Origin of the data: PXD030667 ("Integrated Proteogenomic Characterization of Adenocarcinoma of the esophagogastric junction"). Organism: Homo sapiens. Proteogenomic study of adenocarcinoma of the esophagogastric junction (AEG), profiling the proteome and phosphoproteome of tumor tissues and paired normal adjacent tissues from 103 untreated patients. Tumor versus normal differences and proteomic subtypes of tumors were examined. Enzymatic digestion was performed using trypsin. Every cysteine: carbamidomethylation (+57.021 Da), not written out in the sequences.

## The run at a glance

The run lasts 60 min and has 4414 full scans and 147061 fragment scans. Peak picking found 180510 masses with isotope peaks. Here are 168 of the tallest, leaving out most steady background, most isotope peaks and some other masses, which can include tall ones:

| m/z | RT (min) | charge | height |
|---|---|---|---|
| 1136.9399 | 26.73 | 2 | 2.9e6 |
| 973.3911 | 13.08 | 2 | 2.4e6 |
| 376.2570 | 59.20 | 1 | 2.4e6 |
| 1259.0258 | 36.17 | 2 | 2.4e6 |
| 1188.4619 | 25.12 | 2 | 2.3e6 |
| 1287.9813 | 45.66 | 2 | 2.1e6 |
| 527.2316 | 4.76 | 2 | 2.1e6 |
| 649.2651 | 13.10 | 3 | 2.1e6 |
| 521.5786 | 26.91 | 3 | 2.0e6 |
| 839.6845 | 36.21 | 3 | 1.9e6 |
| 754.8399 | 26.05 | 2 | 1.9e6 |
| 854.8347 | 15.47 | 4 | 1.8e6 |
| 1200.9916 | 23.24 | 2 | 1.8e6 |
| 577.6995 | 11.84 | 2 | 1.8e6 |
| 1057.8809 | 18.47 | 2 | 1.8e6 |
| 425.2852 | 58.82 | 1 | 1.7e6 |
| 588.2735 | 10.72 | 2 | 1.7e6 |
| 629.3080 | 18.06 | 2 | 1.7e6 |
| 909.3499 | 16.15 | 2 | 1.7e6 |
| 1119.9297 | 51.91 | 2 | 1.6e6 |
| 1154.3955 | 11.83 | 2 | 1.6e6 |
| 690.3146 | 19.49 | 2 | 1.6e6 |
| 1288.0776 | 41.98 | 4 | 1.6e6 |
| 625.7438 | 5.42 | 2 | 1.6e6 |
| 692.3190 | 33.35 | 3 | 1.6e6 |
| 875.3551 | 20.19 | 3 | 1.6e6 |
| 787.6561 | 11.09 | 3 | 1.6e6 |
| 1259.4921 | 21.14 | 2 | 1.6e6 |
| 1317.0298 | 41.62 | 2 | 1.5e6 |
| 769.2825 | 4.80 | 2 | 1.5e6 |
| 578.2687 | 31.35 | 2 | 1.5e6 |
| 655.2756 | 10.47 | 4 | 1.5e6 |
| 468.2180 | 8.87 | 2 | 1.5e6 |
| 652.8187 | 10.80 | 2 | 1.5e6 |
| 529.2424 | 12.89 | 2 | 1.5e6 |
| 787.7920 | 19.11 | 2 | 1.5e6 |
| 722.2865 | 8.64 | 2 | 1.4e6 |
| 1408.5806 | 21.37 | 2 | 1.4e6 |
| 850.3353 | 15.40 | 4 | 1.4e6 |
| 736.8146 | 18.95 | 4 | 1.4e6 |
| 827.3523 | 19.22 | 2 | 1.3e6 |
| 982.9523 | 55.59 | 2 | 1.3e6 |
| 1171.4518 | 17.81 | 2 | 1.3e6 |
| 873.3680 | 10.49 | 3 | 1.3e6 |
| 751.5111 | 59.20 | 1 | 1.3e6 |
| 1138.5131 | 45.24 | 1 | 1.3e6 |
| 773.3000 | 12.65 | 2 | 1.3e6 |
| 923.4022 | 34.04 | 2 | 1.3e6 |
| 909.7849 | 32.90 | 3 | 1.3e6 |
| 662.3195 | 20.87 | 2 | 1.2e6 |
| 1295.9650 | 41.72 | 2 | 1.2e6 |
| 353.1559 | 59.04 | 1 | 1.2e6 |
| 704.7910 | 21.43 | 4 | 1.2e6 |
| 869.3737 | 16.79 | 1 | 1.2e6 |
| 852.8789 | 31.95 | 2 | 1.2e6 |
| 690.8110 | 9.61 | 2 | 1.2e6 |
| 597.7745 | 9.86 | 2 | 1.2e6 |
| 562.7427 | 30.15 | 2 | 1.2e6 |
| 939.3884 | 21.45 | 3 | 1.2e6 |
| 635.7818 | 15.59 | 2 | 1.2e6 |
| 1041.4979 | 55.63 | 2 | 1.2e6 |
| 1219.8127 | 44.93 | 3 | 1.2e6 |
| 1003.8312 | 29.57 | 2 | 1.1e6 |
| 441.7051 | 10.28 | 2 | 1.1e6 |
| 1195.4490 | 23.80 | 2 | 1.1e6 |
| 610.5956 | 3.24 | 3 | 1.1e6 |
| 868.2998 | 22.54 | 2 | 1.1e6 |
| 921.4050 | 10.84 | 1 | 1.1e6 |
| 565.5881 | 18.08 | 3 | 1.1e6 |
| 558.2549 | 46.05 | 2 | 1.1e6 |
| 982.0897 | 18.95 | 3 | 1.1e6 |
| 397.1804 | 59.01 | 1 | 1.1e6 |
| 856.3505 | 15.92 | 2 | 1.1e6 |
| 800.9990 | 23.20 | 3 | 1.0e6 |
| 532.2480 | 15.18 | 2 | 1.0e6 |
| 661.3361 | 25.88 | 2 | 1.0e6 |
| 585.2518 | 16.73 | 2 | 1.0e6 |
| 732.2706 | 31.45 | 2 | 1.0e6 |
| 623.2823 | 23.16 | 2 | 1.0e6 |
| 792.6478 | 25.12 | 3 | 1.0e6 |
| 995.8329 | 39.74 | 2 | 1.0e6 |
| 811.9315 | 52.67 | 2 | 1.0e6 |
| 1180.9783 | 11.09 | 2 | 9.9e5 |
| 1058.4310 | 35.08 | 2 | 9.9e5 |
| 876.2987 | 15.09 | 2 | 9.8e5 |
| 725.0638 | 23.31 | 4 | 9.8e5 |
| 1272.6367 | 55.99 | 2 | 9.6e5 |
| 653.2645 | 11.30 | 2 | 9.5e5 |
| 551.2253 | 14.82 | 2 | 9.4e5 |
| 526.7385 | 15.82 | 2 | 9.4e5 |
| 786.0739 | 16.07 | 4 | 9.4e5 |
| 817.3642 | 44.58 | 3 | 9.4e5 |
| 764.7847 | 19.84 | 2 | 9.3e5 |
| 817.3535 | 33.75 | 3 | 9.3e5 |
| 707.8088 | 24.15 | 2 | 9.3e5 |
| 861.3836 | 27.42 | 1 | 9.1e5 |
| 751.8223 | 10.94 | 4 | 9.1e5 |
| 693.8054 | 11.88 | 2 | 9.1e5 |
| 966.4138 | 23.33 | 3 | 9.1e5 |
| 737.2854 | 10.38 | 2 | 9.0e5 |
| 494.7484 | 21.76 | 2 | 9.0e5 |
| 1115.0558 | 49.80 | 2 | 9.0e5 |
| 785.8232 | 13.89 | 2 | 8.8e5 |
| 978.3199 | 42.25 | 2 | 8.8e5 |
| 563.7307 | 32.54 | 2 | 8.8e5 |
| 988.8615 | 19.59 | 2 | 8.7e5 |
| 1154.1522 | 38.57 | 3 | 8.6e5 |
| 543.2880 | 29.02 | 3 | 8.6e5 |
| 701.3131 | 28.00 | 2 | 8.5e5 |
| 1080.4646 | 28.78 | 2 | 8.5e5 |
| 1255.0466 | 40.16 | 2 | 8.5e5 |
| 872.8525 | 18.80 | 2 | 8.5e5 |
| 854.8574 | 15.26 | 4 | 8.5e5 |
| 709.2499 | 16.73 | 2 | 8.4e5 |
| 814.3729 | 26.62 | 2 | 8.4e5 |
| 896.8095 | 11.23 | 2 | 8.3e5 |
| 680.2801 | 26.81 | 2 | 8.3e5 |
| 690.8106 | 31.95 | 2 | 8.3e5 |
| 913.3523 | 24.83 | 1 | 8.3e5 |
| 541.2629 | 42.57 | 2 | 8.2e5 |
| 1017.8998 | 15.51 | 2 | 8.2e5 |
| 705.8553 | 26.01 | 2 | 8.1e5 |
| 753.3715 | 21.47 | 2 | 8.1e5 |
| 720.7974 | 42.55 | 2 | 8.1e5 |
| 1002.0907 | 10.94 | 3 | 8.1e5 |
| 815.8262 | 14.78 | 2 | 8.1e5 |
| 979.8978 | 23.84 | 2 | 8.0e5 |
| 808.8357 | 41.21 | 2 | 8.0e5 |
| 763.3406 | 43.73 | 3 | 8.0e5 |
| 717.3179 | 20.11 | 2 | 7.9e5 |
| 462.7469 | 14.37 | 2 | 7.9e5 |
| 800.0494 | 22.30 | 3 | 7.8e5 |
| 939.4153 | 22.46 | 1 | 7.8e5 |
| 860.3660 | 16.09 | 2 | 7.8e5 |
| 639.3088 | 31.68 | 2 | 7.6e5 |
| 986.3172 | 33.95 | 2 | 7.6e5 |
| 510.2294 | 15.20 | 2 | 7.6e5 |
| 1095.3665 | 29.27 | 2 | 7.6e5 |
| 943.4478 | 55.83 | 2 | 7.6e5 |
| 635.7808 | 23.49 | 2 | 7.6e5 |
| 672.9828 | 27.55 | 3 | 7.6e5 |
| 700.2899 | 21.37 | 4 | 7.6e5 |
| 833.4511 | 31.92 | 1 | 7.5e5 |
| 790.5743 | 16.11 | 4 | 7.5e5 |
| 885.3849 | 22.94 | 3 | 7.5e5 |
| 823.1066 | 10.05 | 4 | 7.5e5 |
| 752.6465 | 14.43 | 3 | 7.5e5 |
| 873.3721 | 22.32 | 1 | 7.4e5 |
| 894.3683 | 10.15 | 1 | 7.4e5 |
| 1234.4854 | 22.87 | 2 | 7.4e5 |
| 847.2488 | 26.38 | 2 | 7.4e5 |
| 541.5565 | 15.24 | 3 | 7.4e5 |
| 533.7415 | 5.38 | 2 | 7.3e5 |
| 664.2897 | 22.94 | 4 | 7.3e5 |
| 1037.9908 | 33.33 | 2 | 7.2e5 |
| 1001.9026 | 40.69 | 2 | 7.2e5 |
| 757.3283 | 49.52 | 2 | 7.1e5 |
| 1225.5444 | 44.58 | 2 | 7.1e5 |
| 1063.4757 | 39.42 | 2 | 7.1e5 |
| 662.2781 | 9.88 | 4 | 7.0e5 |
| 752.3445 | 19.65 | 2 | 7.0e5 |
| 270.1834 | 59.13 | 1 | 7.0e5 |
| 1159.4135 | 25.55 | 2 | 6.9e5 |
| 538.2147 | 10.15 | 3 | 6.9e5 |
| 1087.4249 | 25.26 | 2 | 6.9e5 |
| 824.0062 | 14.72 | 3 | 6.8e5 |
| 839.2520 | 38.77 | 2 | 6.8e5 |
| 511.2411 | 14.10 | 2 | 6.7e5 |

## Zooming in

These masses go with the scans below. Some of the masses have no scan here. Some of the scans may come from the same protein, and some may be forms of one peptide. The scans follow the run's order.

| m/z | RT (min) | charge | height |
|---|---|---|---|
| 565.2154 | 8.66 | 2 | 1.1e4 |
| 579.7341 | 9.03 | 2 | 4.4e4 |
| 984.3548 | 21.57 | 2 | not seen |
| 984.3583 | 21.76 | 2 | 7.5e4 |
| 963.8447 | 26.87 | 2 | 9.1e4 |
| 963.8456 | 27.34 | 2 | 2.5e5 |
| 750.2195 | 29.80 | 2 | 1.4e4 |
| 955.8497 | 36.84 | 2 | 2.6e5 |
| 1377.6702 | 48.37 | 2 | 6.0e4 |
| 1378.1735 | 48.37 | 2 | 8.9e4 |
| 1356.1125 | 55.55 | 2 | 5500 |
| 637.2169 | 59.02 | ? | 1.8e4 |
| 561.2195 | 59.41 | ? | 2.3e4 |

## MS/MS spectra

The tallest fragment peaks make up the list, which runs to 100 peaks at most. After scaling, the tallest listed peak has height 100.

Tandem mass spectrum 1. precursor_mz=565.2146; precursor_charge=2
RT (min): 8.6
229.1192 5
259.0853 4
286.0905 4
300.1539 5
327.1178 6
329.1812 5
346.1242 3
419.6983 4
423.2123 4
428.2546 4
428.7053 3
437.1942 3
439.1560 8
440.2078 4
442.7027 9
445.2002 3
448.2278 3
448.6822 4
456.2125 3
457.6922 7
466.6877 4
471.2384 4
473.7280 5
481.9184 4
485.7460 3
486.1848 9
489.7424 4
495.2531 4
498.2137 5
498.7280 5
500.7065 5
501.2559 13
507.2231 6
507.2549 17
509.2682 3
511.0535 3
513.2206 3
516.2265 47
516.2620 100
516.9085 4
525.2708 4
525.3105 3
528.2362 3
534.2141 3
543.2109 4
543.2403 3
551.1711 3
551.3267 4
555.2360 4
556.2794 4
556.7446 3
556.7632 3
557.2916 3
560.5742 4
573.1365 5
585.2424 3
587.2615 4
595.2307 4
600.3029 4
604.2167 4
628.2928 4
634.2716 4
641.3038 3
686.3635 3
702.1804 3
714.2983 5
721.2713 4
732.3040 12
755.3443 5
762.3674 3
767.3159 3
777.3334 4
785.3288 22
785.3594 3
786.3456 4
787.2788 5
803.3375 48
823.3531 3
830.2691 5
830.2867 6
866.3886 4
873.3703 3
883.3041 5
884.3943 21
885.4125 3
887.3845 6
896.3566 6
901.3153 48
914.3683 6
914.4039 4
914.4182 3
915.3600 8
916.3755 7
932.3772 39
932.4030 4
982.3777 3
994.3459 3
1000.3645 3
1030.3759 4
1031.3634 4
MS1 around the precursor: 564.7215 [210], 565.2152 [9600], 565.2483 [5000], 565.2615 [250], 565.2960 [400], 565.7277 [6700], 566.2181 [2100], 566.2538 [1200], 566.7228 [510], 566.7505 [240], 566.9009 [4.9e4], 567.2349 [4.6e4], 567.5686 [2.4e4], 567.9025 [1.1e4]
Rank 1: VEAKEES[+79.9663]EE
Est. probability: 99%
Other possibilities: nothing close
Source protein: Putative ribosomal protein uL10-like (RPLP0P6, Q8NHW5) (or a close relative)
Fragment matches:
ion	m/z
y(4)	573.1365
y(5) +E	702.1804
y(6) +K	830.2867
y(7) +A	901.3153
y(8) +E	1030.3759
b(2) +VE	229.1192
b(3) +A	300.1539
b(4) +K	428.2546
b(5) +E	557.2916
b(8) +ES[+79.9663]E	982.3777
y(3)-H3PO4	346.1242
y(5)-H3PO4	604.2167
y(6)-H3PO4	732.3040
y(7)-H3PO4	803.3375
y(7)-H2O	883.3041
y(8)-H3PO4	932.3772
y(8)-H3PO4(2+)	466.6877
b(7)-H3PO4	755.3443
b(8)-H3PO4	884.3943
b(8)-H3PO4(2+)	442.7027
p-H3PO4(2+)	516.2265
internal EAK	329.1812

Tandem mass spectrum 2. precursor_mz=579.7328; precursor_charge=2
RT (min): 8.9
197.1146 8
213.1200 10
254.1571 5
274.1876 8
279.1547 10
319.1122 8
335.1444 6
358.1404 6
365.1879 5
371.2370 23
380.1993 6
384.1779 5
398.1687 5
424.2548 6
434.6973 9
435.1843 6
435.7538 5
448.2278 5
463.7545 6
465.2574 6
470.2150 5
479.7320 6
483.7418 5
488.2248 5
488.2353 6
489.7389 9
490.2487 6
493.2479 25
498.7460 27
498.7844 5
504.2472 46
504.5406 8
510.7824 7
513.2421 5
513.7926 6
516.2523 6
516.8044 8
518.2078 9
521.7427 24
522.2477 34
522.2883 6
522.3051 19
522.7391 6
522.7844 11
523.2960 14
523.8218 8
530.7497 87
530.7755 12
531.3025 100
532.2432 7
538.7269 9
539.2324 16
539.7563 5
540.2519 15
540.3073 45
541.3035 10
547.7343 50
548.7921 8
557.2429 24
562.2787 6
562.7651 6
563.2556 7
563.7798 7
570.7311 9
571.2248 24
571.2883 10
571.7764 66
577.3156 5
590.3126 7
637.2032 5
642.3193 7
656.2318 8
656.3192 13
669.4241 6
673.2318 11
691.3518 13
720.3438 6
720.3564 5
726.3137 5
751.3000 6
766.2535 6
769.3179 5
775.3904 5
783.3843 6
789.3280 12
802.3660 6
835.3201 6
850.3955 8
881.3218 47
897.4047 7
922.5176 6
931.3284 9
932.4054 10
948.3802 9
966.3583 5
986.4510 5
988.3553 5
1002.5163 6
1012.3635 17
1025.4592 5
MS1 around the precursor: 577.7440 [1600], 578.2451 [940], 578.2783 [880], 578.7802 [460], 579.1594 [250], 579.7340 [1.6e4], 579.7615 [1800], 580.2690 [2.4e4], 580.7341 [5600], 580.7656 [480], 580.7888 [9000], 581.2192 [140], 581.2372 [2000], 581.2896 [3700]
Rank 1: RPM[+15.9949]SS[+79.9663]PEMK
Est. probability: 90%
Other possibilities: nothing close
Source protein: Host cell factor 1 (HCFC1, P51610)
Fragment matches:
ion	m/z
y(4)	504.2472
b(2) +RP	254.1571
b(4) +M[+15.9949]S	488.2248
b(7) +S[+79.9663]PE	881.3218
b(8) +M	1012.3635
b(4)-H2O	470.2150
b(5)-H3PO4	557.2429
b(5)-H2O(2+)	319.1122
p-H3PO4(2+)	530.7497
p-CH4SO(2+)	547.7343
p-H2O(2+)	570.7311
p-NH3(2+)	571.2248
internal PEM	358.1404

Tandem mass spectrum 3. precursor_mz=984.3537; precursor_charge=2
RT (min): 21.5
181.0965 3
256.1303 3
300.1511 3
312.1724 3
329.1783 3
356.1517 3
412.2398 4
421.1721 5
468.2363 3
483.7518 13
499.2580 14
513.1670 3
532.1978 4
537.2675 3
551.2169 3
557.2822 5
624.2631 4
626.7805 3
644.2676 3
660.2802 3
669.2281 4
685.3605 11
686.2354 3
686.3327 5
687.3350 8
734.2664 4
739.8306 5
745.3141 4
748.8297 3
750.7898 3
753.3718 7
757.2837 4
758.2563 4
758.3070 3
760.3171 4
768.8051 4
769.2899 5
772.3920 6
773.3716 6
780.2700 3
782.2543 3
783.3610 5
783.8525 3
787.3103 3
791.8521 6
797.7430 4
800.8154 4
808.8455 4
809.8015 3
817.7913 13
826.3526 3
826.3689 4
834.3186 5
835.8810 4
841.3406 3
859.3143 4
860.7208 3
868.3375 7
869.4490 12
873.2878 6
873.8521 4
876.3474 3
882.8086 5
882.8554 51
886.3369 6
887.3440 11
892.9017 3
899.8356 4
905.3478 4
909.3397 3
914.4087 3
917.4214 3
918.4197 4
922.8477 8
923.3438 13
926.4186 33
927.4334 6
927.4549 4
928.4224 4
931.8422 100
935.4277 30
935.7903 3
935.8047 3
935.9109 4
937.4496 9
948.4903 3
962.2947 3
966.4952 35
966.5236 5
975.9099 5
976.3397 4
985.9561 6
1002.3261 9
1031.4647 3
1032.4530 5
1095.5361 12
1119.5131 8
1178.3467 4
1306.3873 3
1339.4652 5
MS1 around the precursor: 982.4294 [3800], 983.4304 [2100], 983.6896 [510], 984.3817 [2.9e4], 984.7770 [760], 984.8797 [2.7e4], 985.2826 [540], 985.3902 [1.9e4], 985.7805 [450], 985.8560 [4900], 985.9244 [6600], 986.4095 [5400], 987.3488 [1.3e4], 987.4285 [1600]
Rank 1: VEAKEESEES[+79.9663]DEDMGFG
Est. probability: 40%
Other possibilities: nothing close
Source protein: Putative ribosomal protein uL10-like (RPLP0P6, Q8NHW5) (or a close relative), if the peptide is right
Fragment matches:
ion	m/z
b(3) +VEA	300.1511
b(5) +KE	557.2822
b(6) +E	686.3327
b(7) +S	773.3716
b(9) +EE	1031.4647

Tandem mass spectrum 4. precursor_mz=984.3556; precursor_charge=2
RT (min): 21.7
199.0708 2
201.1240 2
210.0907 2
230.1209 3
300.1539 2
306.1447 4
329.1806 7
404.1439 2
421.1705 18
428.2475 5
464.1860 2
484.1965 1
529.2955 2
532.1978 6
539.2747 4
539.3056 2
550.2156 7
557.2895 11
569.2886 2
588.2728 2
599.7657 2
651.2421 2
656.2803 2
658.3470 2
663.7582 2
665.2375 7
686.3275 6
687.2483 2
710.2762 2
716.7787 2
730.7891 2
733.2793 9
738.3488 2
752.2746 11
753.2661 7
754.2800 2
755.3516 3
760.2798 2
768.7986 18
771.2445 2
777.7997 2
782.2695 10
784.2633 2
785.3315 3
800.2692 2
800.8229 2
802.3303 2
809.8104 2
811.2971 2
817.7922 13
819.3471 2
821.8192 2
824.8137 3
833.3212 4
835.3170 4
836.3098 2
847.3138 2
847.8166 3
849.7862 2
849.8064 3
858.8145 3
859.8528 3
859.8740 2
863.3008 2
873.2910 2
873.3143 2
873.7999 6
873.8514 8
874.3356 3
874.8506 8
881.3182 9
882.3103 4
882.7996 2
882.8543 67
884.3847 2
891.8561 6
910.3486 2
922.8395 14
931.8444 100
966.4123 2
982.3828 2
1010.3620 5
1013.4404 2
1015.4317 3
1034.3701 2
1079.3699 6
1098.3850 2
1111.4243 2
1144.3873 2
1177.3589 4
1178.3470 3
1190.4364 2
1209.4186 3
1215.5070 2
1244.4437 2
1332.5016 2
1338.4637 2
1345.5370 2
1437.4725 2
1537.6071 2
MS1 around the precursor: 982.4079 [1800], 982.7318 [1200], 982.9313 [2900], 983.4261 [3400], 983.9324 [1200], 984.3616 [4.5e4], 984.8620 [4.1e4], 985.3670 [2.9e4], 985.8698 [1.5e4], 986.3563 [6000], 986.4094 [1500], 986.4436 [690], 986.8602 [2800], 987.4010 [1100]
Compared with scan 1, the neutral mass is about 838.28 Da heavier. Shared peaks include scan 1's b(3), b(4), b(5) and b(8).
Rank 1: VEAKEES[+79.9663]EESDEDMGFG
Est. probability: 90%
Other possibilities: nothing close
Source protein: Putative ribosomal protein uL10-like (RPLP0P6, Q8NHW5) (or a close relative)
Fragment matches:
ion	m/z
b(3) +VEA	300.1539
b(4) +K	428.2475
b(5) +E	557.2895
b(6) +E	686.3275
b(8) +S[+79.9663]E	982.3828
b(9) +E	1111.4243
b(15)(2+)	873.3143
b(5)-H2O	539.2747
b(7)-H3PO4	755.3516
b(7)-H2O	835.3170
b(7)-NH3	836.3098
b(8)-H3PO4	884.3847
b(9)-H3PO4	1013.4404
b(11)-H3PO4	1215.5070
a(2)	201.1240
a(5)	529.2955

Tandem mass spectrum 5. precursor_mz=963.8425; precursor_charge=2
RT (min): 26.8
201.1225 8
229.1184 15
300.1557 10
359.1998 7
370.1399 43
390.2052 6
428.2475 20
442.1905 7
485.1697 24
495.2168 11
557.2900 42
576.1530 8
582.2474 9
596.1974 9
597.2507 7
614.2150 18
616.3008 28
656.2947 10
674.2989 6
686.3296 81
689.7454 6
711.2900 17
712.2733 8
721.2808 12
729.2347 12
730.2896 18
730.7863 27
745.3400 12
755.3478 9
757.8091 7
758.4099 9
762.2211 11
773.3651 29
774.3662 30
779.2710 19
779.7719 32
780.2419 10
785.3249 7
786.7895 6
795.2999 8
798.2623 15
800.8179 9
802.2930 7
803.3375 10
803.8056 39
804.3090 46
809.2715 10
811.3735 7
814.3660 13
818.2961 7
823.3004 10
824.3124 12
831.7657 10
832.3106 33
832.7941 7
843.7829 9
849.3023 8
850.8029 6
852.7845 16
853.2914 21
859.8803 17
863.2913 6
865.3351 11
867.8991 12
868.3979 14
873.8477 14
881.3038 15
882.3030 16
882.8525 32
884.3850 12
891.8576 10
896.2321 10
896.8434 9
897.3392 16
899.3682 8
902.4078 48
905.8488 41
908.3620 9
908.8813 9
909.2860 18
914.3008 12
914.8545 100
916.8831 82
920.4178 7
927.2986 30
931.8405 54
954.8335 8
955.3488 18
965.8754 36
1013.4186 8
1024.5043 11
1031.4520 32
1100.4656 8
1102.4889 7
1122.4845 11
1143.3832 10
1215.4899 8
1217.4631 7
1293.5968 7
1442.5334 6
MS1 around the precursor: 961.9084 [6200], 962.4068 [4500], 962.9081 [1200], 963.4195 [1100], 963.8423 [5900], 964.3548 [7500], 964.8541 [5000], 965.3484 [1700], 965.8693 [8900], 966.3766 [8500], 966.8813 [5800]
Relative to scan 4, the neutral mass is about 41.03 Da lighter. The peaks in common include that scan's b(3), b(4), b(5) and b(6). Moved by the same mass, divided by the ion's charge: scan 4's b(15)(2+) to 852.7845 (b(14)(2+) here).
Rank 1: VEAKEESEES[+79.9663]DEDM[+15.9949]GF
Est. probability: 99%
Other possibilities: nothing close
Source protein: Putative ribosomal protein uL10-like (RPLP0P6, Q8NHW5) (or a close relative)
Fragment matches:
ion	m/z
y(3) +M[+15.9949]GF	370.1399
y(4) +D	485.1697
y(5) +E	614.2150
y(6) +D	729.2347
y(7) +S[+79.9663]	896.2321
y(15)(2+)	914.3008
b(2) +VE	229.1184
b(3) +A	300.1557
b(4) +K	428.2475
b(5) +E	557.2900
b(6) +E	686.3296
b(7) +S	773.3651
b(8) +E	902.4078
b(9) +E	1031.4520
b(12) +S[+79.9663]DE	1442.5334
b(13)(2+) +D	779.2710
b(14)(2+) +M[+15.9949]	852.7845
b(15)(2+) +G	881.3038
y(5)-H2O	596.1974
y(7)-H3PO4	798.2623
y(8)-H3PO4	927.2986
y(10)-H3PO4	1143.3832
y(15)-H3PO4(2+)	865.3351
y(15)-CH4SO(2+)	882.3030
b(7)-H2O	755.3478
b(8)-H2O	884.3850
b(10)-H3PO4	1100.4656
b(11)-H3PO4	1215.4899
b(13)-H3PO4(2+)	730.2896
b(14)-H3PO4(2+)	803.8056
b(14)-H2O(2+)	843.7829
b(15)-H3PO4(2+)	832.3106
a(2)	201.1225
p-H3PO4(2+)	914.8545
p-CH4SO(2+)	931.8405
p-H2O(2+)	954.8335
p-NH3(2+)	955.3488
b(13)-H3PO4(2+) 13C	730.7863
b(13)(2+) 13C	779.7719
b(14)-H3PO4(2+) 13C	804.3090
b(14)(2+) 13C	853.2914

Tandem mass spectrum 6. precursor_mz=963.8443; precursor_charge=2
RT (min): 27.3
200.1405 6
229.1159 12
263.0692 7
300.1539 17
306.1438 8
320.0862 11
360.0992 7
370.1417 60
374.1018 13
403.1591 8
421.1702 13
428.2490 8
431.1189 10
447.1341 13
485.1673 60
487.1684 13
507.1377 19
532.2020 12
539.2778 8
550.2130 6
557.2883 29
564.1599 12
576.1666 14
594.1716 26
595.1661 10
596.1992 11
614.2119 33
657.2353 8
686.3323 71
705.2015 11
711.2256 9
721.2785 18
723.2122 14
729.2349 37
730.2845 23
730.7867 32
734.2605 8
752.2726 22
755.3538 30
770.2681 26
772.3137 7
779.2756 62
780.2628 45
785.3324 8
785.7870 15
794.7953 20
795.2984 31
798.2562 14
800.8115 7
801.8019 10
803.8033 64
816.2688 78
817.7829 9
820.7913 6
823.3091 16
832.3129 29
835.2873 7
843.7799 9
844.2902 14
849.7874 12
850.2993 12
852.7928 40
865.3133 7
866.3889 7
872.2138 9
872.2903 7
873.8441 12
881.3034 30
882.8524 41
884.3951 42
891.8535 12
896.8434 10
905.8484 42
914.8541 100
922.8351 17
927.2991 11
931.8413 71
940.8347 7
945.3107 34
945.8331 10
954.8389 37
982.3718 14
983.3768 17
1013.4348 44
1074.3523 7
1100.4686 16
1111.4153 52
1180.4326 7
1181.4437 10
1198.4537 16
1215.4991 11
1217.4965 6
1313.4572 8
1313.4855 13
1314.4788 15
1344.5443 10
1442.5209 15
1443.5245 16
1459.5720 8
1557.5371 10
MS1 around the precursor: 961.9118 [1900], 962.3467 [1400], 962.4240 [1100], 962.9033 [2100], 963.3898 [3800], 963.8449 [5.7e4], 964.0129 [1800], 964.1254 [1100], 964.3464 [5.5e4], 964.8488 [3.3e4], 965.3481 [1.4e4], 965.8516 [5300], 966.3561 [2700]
The same precursor as scan 5 and at about the same time. A modification may sit on another residue here, which would move the fragments between the two sites. Shared peaks include that scan's b(12), b(13)(2+), b(14)(2+), b(15)(2+), y(3), y(4), y(5) and y(6).
Rank 1: VEAKEES[+79.9663]EESDEDM[+15.9949]GF
Est. probability: 99%
Other possibilities: nothing close
Source protein: Putative ribosomal protein uL10-like (RPLP0P6, Q8NHW5) (or a close relative)
Fragment matches:
ion	m/z
y(3) +M[+15.9949]GF	370.1417
y(4) +D	485.1673
y(5) +E	614.2119
y(6) +D	729.2349
y(7) +S	816.2688
y(8) +E	945.3107
y(9) +E	1074.3523
y(14)(2+)	849.7874
b(2) +VE	229.1159
b(3) +A	300.1539
b(4) +K	428.2490
b(5) +E	557.2883
b(6) +E	686.3323
b(8) +S[+79.9663]E	982.3718
b(9) +E	1111.4153
b(10) +S	1198.4537
b(11)(2+) +D	657.2353
b(12) +E	1442.5209
b(13) +D	1557.5371
b(13)(2+)	779.2756
b(14)(2+) +M[+15.9949]	852.7928
b(15)(2+) +G	881.3034
y(3)-CH4SO	306.1438
y(4)-CH4SO	421.1702
y(5)-CH4SO	550.2130
y(5)-H2O	596.1992
y(6)-H2O	711.2256
y(7)-CH4SO	752.2726
y(7)-H2O	798.2562
y(8)-H2O	927.2991
y(14)-CH4SO(2+)	817.7829
y(15)-H3PO4(2+)	865.3133
b(5)-H2O	539.2778
b(7)-H3PO4	755.3538
b(8)-H3PO4	884.3951
b(9)-H3PO4	1013.4348
b(10)-H3PO4	1100.4686
b(10)-H2O	1180.4326
b(11)-H3PO4	1215.4991
b(12)-H3PO4	1344.5443
b(13)-H3PO4	1459.5720
b(13)-H3PO4(2+)	730.2845
b(13)-H2O(2+)	770.2681
b(14)-H3PO4(2+)	803.8033
b(14)-H2O(2+)	843.7799
b(15)-H3PO4(2+)	832.3129
b(15)-H2O(2+)	872.2903
p-H3PO4(2+)	914.8541
p-CH4SO(2+)	931.8413
p-H2O(2+)	954.8389
internal AK	200.1405
internal DM[+15.9949]	263.0692
internal SDED	447.1341
internal DEDM[+15.9949]	507.1377
b(13)-H3PO4(2+) 13C	730.7867
b(10)-H2O 13C	1181.4437
b(12) 13C	1443.5245

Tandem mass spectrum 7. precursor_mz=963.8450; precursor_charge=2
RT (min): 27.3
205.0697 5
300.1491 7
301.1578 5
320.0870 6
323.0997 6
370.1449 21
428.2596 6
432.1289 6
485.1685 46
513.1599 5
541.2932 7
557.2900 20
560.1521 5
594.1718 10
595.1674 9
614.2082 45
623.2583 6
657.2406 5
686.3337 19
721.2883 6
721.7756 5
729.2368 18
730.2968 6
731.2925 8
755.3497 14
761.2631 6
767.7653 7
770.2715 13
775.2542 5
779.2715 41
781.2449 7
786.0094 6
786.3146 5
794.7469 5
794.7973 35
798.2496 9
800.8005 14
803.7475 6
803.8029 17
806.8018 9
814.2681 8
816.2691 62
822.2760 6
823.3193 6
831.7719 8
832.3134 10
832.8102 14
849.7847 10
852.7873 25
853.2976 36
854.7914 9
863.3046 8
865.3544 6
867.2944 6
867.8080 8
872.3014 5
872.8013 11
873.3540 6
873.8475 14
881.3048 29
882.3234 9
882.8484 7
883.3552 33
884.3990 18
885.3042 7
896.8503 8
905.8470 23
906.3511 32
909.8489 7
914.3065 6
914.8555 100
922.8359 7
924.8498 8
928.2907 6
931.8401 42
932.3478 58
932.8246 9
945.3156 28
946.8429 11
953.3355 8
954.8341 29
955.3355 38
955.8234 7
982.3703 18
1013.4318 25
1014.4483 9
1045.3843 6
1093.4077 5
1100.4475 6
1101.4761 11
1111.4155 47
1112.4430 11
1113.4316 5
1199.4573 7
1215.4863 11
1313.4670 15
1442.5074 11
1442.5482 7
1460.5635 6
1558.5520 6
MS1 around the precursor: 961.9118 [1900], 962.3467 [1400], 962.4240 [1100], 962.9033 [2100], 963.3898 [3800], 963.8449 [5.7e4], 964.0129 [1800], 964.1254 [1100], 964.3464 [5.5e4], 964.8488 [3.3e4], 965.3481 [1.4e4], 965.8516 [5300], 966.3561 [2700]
Same precursor as scan 6 and at about the same time. Recurring here: that scan's b(15)(2+), y(3), y(4), y(5), y(6), y(7), y(8) and y(14)(2+).
Rank 1: VEAKEES[+79.9663]EESDEDM[+15.9949]GF
Est. probability: 99%
Other possibilities: nothing close
Source protein: Putative ribosomal protein uL10-like (RPLP0P6, Q8NHW5) (or a close relative)
Fragment matches:
ion	m/z
y(3) +M[+15.9949]GF	370.1449
y(4) +D	485.1685
y(5) +E	614.2082
y(6) +D	729.2368
y(7) +S	816.2691
y(8) +E	945.3156
y(13)(2+)	814.2681
y(14)(2+) +A	849.7847
y(15)(2+) +E	914.3065
b(5)	557.2900
b(6) +E	686.3337
b(8) +S[+79.9663]E	982.3703
b(9) +E	1111.4155
b(11) +SD	1313.4670
b(11)(2+)	657.2406
b(12) +E	1442.5074
b(13)(2+) +D	779.2715
b(14)(2+) +M[+15.9949]	852.7873
b(15)(2+) +G	881.3048
y(7)-H2O	798.2496
y(14)-H3PO4(2+)	800.8005
b(7)-H3PO4	755.3497
b(8)-H3PO4	884.3990
b(9)-H3PO4	1013.4318
b(9)-H2O	1093.4077
b(11)-H3PO4	1215.4863
b(13)-H3PO4(2+)	730.2968
b(13)-H2O(2+)	770.2715
b(14)-H3PO4(2+)	803.8029
b(15)-H3PO4(2+)	832.3134
b(15)-H2O(2+)	872.3014
b(15)-NH3(2+)	872.8013
p-H3PO4(2+)	914.8555
p-CH4SO(2+)	931.8401
p-H2O(2+)	954.8341
p-NH3(2+)	955.3355
internal DM[+15.9949]G	320.0870
b(15)-H3PO4(2+) 13C	832.8102
p-CH4SO(2+) 13C	932.3478

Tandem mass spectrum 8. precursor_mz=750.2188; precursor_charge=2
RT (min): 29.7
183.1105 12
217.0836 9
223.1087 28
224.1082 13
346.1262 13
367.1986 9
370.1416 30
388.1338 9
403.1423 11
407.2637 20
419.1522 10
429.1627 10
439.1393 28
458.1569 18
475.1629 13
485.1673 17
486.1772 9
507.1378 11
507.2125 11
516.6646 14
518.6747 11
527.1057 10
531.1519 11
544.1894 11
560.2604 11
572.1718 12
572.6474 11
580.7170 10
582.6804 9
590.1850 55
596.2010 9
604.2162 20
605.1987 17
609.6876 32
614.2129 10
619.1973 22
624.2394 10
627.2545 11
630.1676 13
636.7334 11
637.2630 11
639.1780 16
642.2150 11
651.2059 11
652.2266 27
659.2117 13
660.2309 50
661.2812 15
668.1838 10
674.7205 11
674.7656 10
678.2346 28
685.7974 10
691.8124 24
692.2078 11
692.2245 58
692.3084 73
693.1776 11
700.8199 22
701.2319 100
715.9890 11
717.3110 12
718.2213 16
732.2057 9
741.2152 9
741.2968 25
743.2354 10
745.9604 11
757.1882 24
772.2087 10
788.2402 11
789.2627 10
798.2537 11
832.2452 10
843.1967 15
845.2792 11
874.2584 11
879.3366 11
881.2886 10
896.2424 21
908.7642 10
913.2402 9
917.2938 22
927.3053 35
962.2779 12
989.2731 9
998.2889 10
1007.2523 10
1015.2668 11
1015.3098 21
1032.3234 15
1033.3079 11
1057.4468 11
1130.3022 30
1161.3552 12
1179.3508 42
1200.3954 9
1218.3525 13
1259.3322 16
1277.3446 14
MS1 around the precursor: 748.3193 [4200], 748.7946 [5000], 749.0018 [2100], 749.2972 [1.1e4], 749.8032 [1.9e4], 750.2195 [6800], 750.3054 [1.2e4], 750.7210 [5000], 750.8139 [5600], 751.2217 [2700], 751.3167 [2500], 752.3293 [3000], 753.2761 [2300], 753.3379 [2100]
Against scan 5, the neutral mass is about 427.25 Da lighter. The peaks in common include that scan's y(3), y(4), y(5) and y(7). Shifted by that mass: that scan's b(7) to 346.1262 (b(3) here), b(8) to 475.1629 (b(4) here), b(9) to 604.2162 (b(5) here), b(12) to 1015.2668 (b(8) here).
Rank 1: EESEES[+79.9663]DEDM[+15.9949]GF
Est. probability: 98%
Other possibilities: nothing close
Source protein: Putative ribosomal protein uL10-like (RPLP0P6, Q8NHW5) (or a close relative)
Fragment matches:
ion	m/z
y(2) +GF	223.1087
y(3) +M[+15.9949]	370.1416
y(4) +D	485.1673
y(5) +E	614.2129
y(7) +S[+79.9663]D	896.2424
b(3) +EES	346.1262
b(4) +E	475.1629
b(5) +E	604.2162
b(8) +S[+79.9663]DE	1015.2668
b(9) +D	1130.3022
b(10) +M[+15.9949]	1277.3446
y(5)-H2O	596.2010
y(7)-H3PO4	798.2537
y(7)-CH4SO	832.2452
y(8)-H3PO4	927.3053
y(8)-H2O	1007.2523
b(8)-H3PO4	917.2938
b(9)-H3PO4	1032.3234
b(10)-H3PO4	1179.3508
b(10)-H2O	1259.3322
p-H3PO4(2+)	701.2319
p-CH4SO(2+)	718.2213
p-H2O(2+)	741.2152
internal DEDM[+15.9949]	507.1378
internal S[+79.9663]DED	527.1057

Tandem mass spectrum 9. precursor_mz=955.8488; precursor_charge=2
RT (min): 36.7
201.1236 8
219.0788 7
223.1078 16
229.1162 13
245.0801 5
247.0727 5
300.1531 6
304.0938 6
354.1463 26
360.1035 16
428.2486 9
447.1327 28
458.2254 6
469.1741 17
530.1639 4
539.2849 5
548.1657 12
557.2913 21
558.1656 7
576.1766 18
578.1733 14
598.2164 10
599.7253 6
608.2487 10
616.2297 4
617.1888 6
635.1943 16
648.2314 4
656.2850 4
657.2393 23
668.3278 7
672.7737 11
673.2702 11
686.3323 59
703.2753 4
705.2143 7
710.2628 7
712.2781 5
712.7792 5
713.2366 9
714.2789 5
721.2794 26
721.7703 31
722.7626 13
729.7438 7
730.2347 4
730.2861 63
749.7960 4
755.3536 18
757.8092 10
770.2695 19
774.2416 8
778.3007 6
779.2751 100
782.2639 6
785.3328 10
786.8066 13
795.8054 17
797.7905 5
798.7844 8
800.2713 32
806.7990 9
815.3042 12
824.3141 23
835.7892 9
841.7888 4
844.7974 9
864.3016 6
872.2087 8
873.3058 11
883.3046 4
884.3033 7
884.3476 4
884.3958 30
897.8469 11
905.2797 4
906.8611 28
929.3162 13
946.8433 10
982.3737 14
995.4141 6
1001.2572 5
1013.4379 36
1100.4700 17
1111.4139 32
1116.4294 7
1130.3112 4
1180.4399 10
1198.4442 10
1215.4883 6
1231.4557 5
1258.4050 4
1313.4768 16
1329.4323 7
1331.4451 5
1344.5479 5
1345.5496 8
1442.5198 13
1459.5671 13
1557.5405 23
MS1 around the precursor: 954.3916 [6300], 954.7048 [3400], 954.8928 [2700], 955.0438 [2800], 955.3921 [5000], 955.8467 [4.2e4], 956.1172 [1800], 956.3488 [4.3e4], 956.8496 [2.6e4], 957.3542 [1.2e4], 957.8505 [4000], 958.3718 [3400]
Compared with scan 5, the neutral mass is about 15.99 Da lighter. The peaks in common include that scan's b(2), b(3), b(4), b(5), b(6), b(12) and b(13)(2+). Moved by the same mass, divided by the ion's charge: that scan's b(14)(2+) to 844.7974, b(15)(2+) to 873.3058, y(3) to 354.1463, y(4) to 469.1741, y(5) to 598.2164.
Rank 1: VEAKEES[+79.9663]EESDEDMGF
Est. probability: 99%
Other possibilities: nothing close
Source protein: Putative ribosomal protein uL10-like (RPLP0P6, Q8NHW5) (or a close relative)
Fragment matches:
ion	m/z
y(2) +GF	223.1078
y(3) +M	354.1463
y(4) +D	469.1741
y(5) +E	598.2164
y(6) +D	713.2366
y(7) +S	800.2713
y(8) +E	929.3162
y(14)(2+)	841.7888
b(2) +VE	229.1162
b(3) +A	300.1531
b(4) +K	428.2486
b(5) +E	557.2913
b(6) +E	686.3323
b(8) +S[+79.9663]E	982.3737
b(9) +E	1111.4139
b(10) +S	1198.4442
b(10)(2+)	599.7253
b(11) +D	1313.4768
b(11)(2+)	657.2393
b(12) +E	1442.5198
b(13) +D	1557.5405
b(13)(2+)	779.2751
b(14)(2+) +M	844.7974
b(15)(2+) +G	873.3058
y(7)-H2O	782.2639
b(5)-H2O	539.2849
b(6)-H2O	668.3278
b(7)-H3PO4	755.3536
b(8)-H3PO4	884.3958
b(9)-H3PO4	1013.4379
b(10)-H3PO4	1100.4700
b(10)-H2O	1180.4399
b(11)-H3PO4	1215.4883
b(11)-H3PO4(2+)	608.2487
b(11)-H2O(2+)	648.2314
b(12)-H3PO4	1344.5479
b(12)-H3PO4(2+)	672.7737
b(13)-H3PO4	1459.5671
b(13)-H3PO4(2+)	730.2861
b(13)-H2O(2+)	770.2695
b(14)-H3PO4(2+)	795.8054
b(14)-H2O(2+)	835.7892
b(15)-H3PO4(2+)	824.3141
b(15)-H2O(2+)	864.3016
a(2)	201.1236
p-H3PO4(2+)	906.8611
p-H2O(2+)	946.8433
internal DM-CO	219.0788
internal DM	247.0727
internal DMG	304.0938
internal DED	360.1035
internal SDED	447.1327
internal EAKE	458.2254
b(12)-H3PO4(2+) 13C	673.2702
b(12)-H3PO4 13C	1345.5496

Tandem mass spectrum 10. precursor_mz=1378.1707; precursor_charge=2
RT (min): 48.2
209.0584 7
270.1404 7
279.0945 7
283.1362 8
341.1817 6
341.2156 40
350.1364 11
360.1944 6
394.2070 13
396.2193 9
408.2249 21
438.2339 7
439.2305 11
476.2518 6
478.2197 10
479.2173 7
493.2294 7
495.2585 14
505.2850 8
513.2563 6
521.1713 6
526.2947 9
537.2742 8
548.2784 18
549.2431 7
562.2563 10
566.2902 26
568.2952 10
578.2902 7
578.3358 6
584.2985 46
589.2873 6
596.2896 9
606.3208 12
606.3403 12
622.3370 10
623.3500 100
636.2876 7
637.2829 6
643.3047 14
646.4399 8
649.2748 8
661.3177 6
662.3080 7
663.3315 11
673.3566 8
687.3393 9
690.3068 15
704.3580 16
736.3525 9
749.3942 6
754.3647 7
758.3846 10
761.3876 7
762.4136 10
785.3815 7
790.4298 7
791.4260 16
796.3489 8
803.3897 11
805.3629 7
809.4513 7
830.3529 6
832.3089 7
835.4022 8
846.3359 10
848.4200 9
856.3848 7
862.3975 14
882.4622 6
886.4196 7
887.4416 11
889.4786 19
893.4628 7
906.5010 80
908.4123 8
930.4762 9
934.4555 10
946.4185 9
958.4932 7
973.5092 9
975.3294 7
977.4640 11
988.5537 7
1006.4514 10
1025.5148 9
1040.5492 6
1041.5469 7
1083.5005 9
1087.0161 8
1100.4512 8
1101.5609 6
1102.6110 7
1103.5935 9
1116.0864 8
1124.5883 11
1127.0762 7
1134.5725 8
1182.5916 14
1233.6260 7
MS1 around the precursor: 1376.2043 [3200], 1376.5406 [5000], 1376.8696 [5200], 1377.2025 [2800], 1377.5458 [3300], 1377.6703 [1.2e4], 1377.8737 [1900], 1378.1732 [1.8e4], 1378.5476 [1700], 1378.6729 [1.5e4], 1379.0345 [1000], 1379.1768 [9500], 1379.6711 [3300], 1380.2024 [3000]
Rank 1: YDIPATAATATS[+79.9663]PTPNPVPSVPANPPK via the M+1 peak
Est. probability: 45%
Other possibilities: YDIPATAATATSPT[+79.9663]PNPVPSVPANPPK via the M+1 peak - 30%; YDIPATAATAT[+79.9663]SPTPNPVPSVPANPPK via the M+1 peak - 10%
The fragments leave the site open.
Source protein: Host cell factor 1 (HCFC1, P51610)
Fragment matches, assuming the first:
ion	m/z
y(3) +PPK	341.2156
y(5) +AN	526.2947
y(6) +P	623.3500
y(8) +SV	809.4513
y(9) +P	906.5010
y(11) +PV	1102.6110
b(2) +YD	279.0945
b(6)	661.3177
b(8) +AA	803.3897
y(4)-NH3	438.2339
y(6)-NH3	606.3208
y(8)-H2O	791.4260
y(9)-NH3	889.4786
y(10)-NH3	988.5537
b(6)-H2O	643.3047
b(8)-H2O	785.3815
b(9)-H2O	886.4196
internal PAN	283.1362
internal PATA	341.1817
internal PNPV	408.2249
internal PSVPAN	566.2902

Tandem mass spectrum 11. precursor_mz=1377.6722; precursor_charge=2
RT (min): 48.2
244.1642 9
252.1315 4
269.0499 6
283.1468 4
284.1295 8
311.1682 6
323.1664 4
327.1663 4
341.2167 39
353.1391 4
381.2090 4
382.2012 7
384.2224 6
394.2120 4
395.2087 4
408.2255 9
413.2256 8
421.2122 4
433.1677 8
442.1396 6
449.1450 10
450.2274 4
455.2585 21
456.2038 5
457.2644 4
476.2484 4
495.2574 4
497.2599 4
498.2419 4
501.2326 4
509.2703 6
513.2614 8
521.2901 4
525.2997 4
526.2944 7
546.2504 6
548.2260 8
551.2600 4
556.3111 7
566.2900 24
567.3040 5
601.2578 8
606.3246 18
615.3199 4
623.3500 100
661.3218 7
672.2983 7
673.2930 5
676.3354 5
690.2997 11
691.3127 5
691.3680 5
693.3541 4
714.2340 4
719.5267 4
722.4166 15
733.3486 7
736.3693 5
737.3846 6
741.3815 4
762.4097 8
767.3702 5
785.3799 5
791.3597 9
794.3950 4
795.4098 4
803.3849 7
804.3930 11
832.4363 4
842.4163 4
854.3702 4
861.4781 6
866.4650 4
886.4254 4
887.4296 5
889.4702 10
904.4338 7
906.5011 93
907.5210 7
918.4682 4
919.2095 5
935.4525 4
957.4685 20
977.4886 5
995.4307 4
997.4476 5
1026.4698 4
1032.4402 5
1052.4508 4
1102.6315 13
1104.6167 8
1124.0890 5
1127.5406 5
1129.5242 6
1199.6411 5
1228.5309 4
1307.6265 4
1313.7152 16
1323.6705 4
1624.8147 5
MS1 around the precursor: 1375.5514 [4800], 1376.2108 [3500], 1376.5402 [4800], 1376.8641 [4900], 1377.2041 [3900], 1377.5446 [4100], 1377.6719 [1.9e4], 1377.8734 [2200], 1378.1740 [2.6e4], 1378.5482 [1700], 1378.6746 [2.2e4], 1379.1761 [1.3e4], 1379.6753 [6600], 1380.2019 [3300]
Rank 1: YDIPATAATATS[+79.9663]PTPNPVPSVPANPPK
Est. probability: 60%
Other possibilities: YDIPATAATATSPT[+79.9663]PNPVPSVPANPPK - 20%; YDIPATAATAT[+79.9663]SPTPNPVPSVPANPPK - 10%
The fragments leave the site open.
Source protein: Host cell factor 1 (HCFC1, P51610)
Fragment matches, assuming the first:
ion	m/z
y(2) +PK	244.1642
y(3) +P	341.2167
y(4) +N	455.2585
y(5) +A	526.2944
y(6) +P	623.3500
y(7) +V	722.4166
y(9) +PS	906.5011
y(11) +PV	1102.6315
y(13) +PN	1313.7152
b(6)	661.3218
b(8) +AA	803.3849
b(9) +T	904.4338
y(5)-NH3	509.2703
y(6)-NH3	606.3246
y(9)-NH3	889.4702
y(12)-NH3	1199.6411
b(8)-H2O	785.3799
b(9)-H2O	886.4254
b(10)-H2O	957.4685
internal TS[+79.9663]	269.0499
internal NPV	311.1682
internal PVPS	381.2090
internal PNPV	408.2255
internal PATAAT	513.2614
internal PSVPAN	566.2900

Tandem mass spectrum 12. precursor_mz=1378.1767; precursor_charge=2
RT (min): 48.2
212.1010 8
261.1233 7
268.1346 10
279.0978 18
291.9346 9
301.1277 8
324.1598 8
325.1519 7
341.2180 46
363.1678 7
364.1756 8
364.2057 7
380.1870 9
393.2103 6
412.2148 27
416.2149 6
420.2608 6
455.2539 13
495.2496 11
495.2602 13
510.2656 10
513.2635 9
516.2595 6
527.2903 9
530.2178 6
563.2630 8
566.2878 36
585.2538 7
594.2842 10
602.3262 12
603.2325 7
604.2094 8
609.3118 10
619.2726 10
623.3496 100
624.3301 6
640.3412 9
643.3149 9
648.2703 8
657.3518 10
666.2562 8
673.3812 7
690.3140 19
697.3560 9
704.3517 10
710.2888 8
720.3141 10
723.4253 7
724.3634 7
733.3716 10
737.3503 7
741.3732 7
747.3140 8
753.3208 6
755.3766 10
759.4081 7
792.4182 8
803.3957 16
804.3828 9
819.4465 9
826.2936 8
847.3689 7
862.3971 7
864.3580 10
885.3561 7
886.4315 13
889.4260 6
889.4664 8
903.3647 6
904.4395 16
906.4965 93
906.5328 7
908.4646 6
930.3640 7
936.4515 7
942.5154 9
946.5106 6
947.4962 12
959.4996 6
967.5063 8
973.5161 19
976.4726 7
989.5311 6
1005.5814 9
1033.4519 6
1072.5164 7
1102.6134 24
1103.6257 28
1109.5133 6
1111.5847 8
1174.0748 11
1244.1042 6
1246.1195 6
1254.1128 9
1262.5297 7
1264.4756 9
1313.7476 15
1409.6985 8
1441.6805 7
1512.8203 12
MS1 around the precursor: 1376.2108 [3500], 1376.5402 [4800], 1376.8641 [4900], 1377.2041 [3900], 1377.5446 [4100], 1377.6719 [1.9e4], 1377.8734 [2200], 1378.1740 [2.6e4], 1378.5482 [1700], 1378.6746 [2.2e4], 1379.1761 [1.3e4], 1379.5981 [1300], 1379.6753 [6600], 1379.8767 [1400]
Rank 1: YDIPATAATATS[+79.9663]PTPNPVPSVPANPPK via the M+1 peak
Est. probability: 45%
Other possibilities: YDIPATAATATSPT[+79.9663]PNPVPSVPANPPK via the M+1 peak - 30%; YDIPATAATAT[+79.9663]SPTPNPVPSVPANPPK via the M+1 peak - 10%
The fragments leave the site open.
Source protein: Host cell factor 1 (HCFC1, P51610)
Fragment matches, assuming the first:
ion	m/z
y(3) +PPK	341.2180
y(4) +N	455.2539
y(6) +PA	623.3496
y(9) +PSV	906.4965
y(10) +V	1005.5814
y(11) +P	1102.6134
y(13)(2+) +PN	657.3518
y(19)(2+)	976.4726
b(2) +YD	279.0978
b(8)	803.3957
b(9) +T	904.4395
y(8)-NH3	792.4182
y(9)-NH3	889.4664
b(6)-H2O	643.3149
b(9)-H2O	886.4315
internal PATAA	412.2148
internal PATAAT	513.2635
internal PSVPAN	566.2878
y(11) 13C	1103.6257

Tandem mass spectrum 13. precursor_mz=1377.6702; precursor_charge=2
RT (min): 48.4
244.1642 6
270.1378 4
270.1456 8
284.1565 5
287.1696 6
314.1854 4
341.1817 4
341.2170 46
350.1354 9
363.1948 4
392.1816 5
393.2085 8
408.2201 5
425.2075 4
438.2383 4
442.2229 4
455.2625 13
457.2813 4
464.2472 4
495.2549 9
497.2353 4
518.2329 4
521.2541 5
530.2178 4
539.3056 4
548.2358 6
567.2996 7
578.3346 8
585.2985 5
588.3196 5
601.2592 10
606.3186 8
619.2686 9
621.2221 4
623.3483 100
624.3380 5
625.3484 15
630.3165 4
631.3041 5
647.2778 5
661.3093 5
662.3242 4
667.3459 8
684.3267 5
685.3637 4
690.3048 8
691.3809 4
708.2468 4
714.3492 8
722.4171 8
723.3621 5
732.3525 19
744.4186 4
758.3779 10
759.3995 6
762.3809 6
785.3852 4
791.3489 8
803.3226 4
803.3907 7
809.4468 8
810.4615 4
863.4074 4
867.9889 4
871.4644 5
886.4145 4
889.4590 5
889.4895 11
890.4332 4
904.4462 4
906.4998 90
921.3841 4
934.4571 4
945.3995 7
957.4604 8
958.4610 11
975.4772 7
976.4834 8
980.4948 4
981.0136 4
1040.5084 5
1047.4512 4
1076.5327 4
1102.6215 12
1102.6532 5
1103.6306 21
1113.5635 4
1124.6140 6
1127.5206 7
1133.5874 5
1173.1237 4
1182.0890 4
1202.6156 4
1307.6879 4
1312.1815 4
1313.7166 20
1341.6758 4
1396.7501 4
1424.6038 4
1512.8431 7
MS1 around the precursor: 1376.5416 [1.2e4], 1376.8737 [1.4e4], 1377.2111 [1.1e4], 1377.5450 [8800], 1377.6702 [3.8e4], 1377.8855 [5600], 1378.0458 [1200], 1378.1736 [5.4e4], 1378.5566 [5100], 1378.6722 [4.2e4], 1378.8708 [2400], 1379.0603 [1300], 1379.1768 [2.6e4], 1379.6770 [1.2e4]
Rank 1: YDIPATAATATS[+79.9663]PTPNPVPSVPANPPK
Est. probability: 60%
Other possibilities: YDIPATAATATSPT[+79.9663]PNPVPSVPANPPK - 35%
The fragments leave the site open.
Source protein: Host cell factor 1 (HCFC1, P51610)
Fragment matches, assuming the first:
ion	m/z
y(2) +PK	244.1642
y(3) +P	341.2170
y(4) +N	455.2625
y(6) +PA	623.3483
y(7) +V	722.4171
y(8) +S	809.4468
y(9) +P	906.4998
y(11) +PV	1102.6215
y(13) +PN	1313.7166
y(17)(2+)	890.4332
y(19)(2+) +TA	976.4834
y(24)(2+)	1182.0890
b(3) +YDI	392.1816
b(6) +PAT	661.3093
b(7) +A	732.3525
b(8) +A	803.3907
b(9) +T	904.4462
b(10) +A	975.4772
b(11) +T	1076.5327
y(4)-NH3	438.2383
y(6)-NH3	606.3186
y(14)-H2O	1396.7501
b(7)-H2O	714.3492
b(8)-H2O	785.3852
b(9)-H2O	886.4145
b(10)-H2O	957.4604
internal PAT	270.1456
internal PATA	341.1817
internal PNPV	408.2201

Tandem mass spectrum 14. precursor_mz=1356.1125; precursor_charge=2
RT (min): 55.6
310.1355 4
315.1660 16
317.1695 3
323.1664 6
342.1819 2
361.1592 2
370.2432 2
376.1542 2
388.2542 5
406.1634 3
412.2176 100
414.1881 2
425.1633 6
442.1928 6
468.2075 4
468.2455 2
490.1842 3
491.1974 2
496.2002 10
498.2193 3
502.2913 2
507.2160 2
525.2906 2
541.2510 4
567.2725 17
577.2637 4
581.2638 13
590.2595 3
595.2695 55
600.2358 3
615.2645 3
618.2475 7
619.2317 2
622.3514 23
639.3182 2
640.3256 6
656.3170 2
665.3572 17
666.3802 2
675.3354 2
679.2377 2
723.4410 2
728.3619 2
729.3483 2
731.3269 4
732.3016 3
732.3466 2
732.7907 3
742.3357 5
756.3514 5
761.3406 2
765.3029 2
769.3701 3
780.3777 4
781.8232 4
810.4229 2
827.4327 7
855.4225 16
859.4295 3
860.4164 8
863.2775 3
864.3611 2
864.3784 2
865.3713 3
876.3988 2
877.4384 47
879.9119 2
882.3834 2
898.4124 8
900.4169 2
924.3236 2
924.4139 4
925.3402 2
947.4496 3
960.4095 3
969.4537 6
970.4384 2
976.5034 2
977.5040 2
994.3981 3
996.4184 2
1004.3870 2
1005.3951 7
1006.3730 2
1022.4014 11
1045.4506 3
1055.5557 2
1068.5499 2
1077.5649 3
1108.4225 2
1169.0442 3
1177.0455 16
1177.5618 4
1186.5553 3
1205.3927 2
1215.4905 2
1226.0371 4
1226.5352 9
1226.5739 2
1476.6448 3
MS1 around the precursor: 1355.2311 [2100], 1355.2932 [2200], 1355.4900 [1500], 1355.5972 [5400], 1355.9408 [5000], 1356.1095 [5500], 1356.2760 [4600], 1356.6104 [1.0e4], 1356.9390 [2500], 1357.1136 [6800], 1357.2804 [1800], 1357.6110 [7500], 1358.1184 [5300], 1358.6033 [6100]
Rank 1: FLPPDDAVPS[+79.9663]DDDLGTVPDYNQLK
Est. probability: 70%
Other possibilities: FLPPDDAVPSDDDLGT[+79.9663]VPDYNQLK - 15%
The fragments leave the site open.
Source protein: Host cell factor 1 (HCFC1, P51610)
Fragment matches, assuming the first:
ion	m/z
y(3) +QLK	388.2542
y(4) +N	502.2913
y(5) +Y	665.3572
y(6) +D	780.3777
y(7) +P	877.4384
y(8) +V	976.5034
y(9) +T	1077.5649
y(22)(2+)	1226.0371
b(7)	756.3514
b(8) +V	855.4225
y(3)-H2O	370.2432
y(7)-H2O	859.4295
y(7)-NH3	860.4164
y(16)-H3PO4(2+)	879.9119
y(22)-H3PO4(2+)	1177.0455
a(7)	728.3619
internal PPD	310.1355
internal PPDD	425.1633
internal PPDDA	496.2002
internal PDDAV	498.2193
internal PPDDAV	595.2695
internal PDYNQ	618.2475
internal PDYNQL	731.3269
y(8) 13C	977.5040
y(22)(2+) 13C	1226.5352

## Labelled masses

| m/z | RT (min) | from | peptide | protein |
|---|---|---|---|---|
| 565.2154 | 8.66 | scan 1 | VEAKEES[+79.9663]EE | RPLP0P6 (or a close relative) |
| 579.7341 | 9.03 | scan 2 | RPM[+15.9949]SS[+79.9663]PEMK | HCFC1 |
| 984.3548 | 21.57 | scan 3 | VEAKEESEES[+79.9663]DEDMGFG (only a guess) | RPLP0P6 (or a close relative), if the peptide is right |
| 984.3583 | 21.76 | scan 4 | VEAKEES[+79.9663]EESDEDMGFG | RPLP0P6 (or a close relative) |
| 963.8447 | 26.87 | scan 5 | VEAKEESEES[+79.9663]DEDM[+15.9949]GF | RPLP0P6 (or a close relative) |
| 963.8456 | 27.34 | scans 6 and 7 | VEAKEES[+79.9663]EESDEDM[+15.9949]GF | RPLP0P6 (or a close relative) |
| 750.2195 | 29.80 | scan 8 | EESEES[+79.9663]DEDM[+15.9949]GF | RPLP0P6 (or a close relative) |
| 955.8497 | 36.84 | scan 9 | VEAKEES[+79.9663]EESDEDMGF | RPLP0P6 (or a close relative) |
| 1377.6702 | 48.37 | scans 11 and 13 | YDIPATAATATS[+79.9663]PTPNPVPSVPANPPK (site uncertain) | HCFC1 |
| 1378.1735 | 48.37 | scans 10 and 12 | YDIPATAATATS[+79.9663]PTPNPVPSVPANPPK via the M+1 peak (site uncertain) | HCFC1 |
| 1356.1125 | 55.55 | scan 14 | FLPPDDAVPS[+79.9663]DDDLGTVPDYNQLK (site uncertain) | HCFC1 |
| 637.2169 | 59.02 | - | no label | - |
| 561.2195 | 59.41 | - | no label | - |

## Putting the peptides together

- Scans 1, 4, 5, 6, 7, 8 and 9: 4 peptides of Putative ribosomal protein uL10-like (RPLP0P6, Q8NHW5). These scans cover residues 298-314 of its 317 residues. Each could also come from a close relative. Scan 3 may belong here too.
- Scans 2, 10, 11, 12, 13 and 14: 3 peptides of Host cell factor 1 (HCFC1, P51610). These scans cover residues 400-426, 1829-1852 and 2016-2024 of its 2035 residues.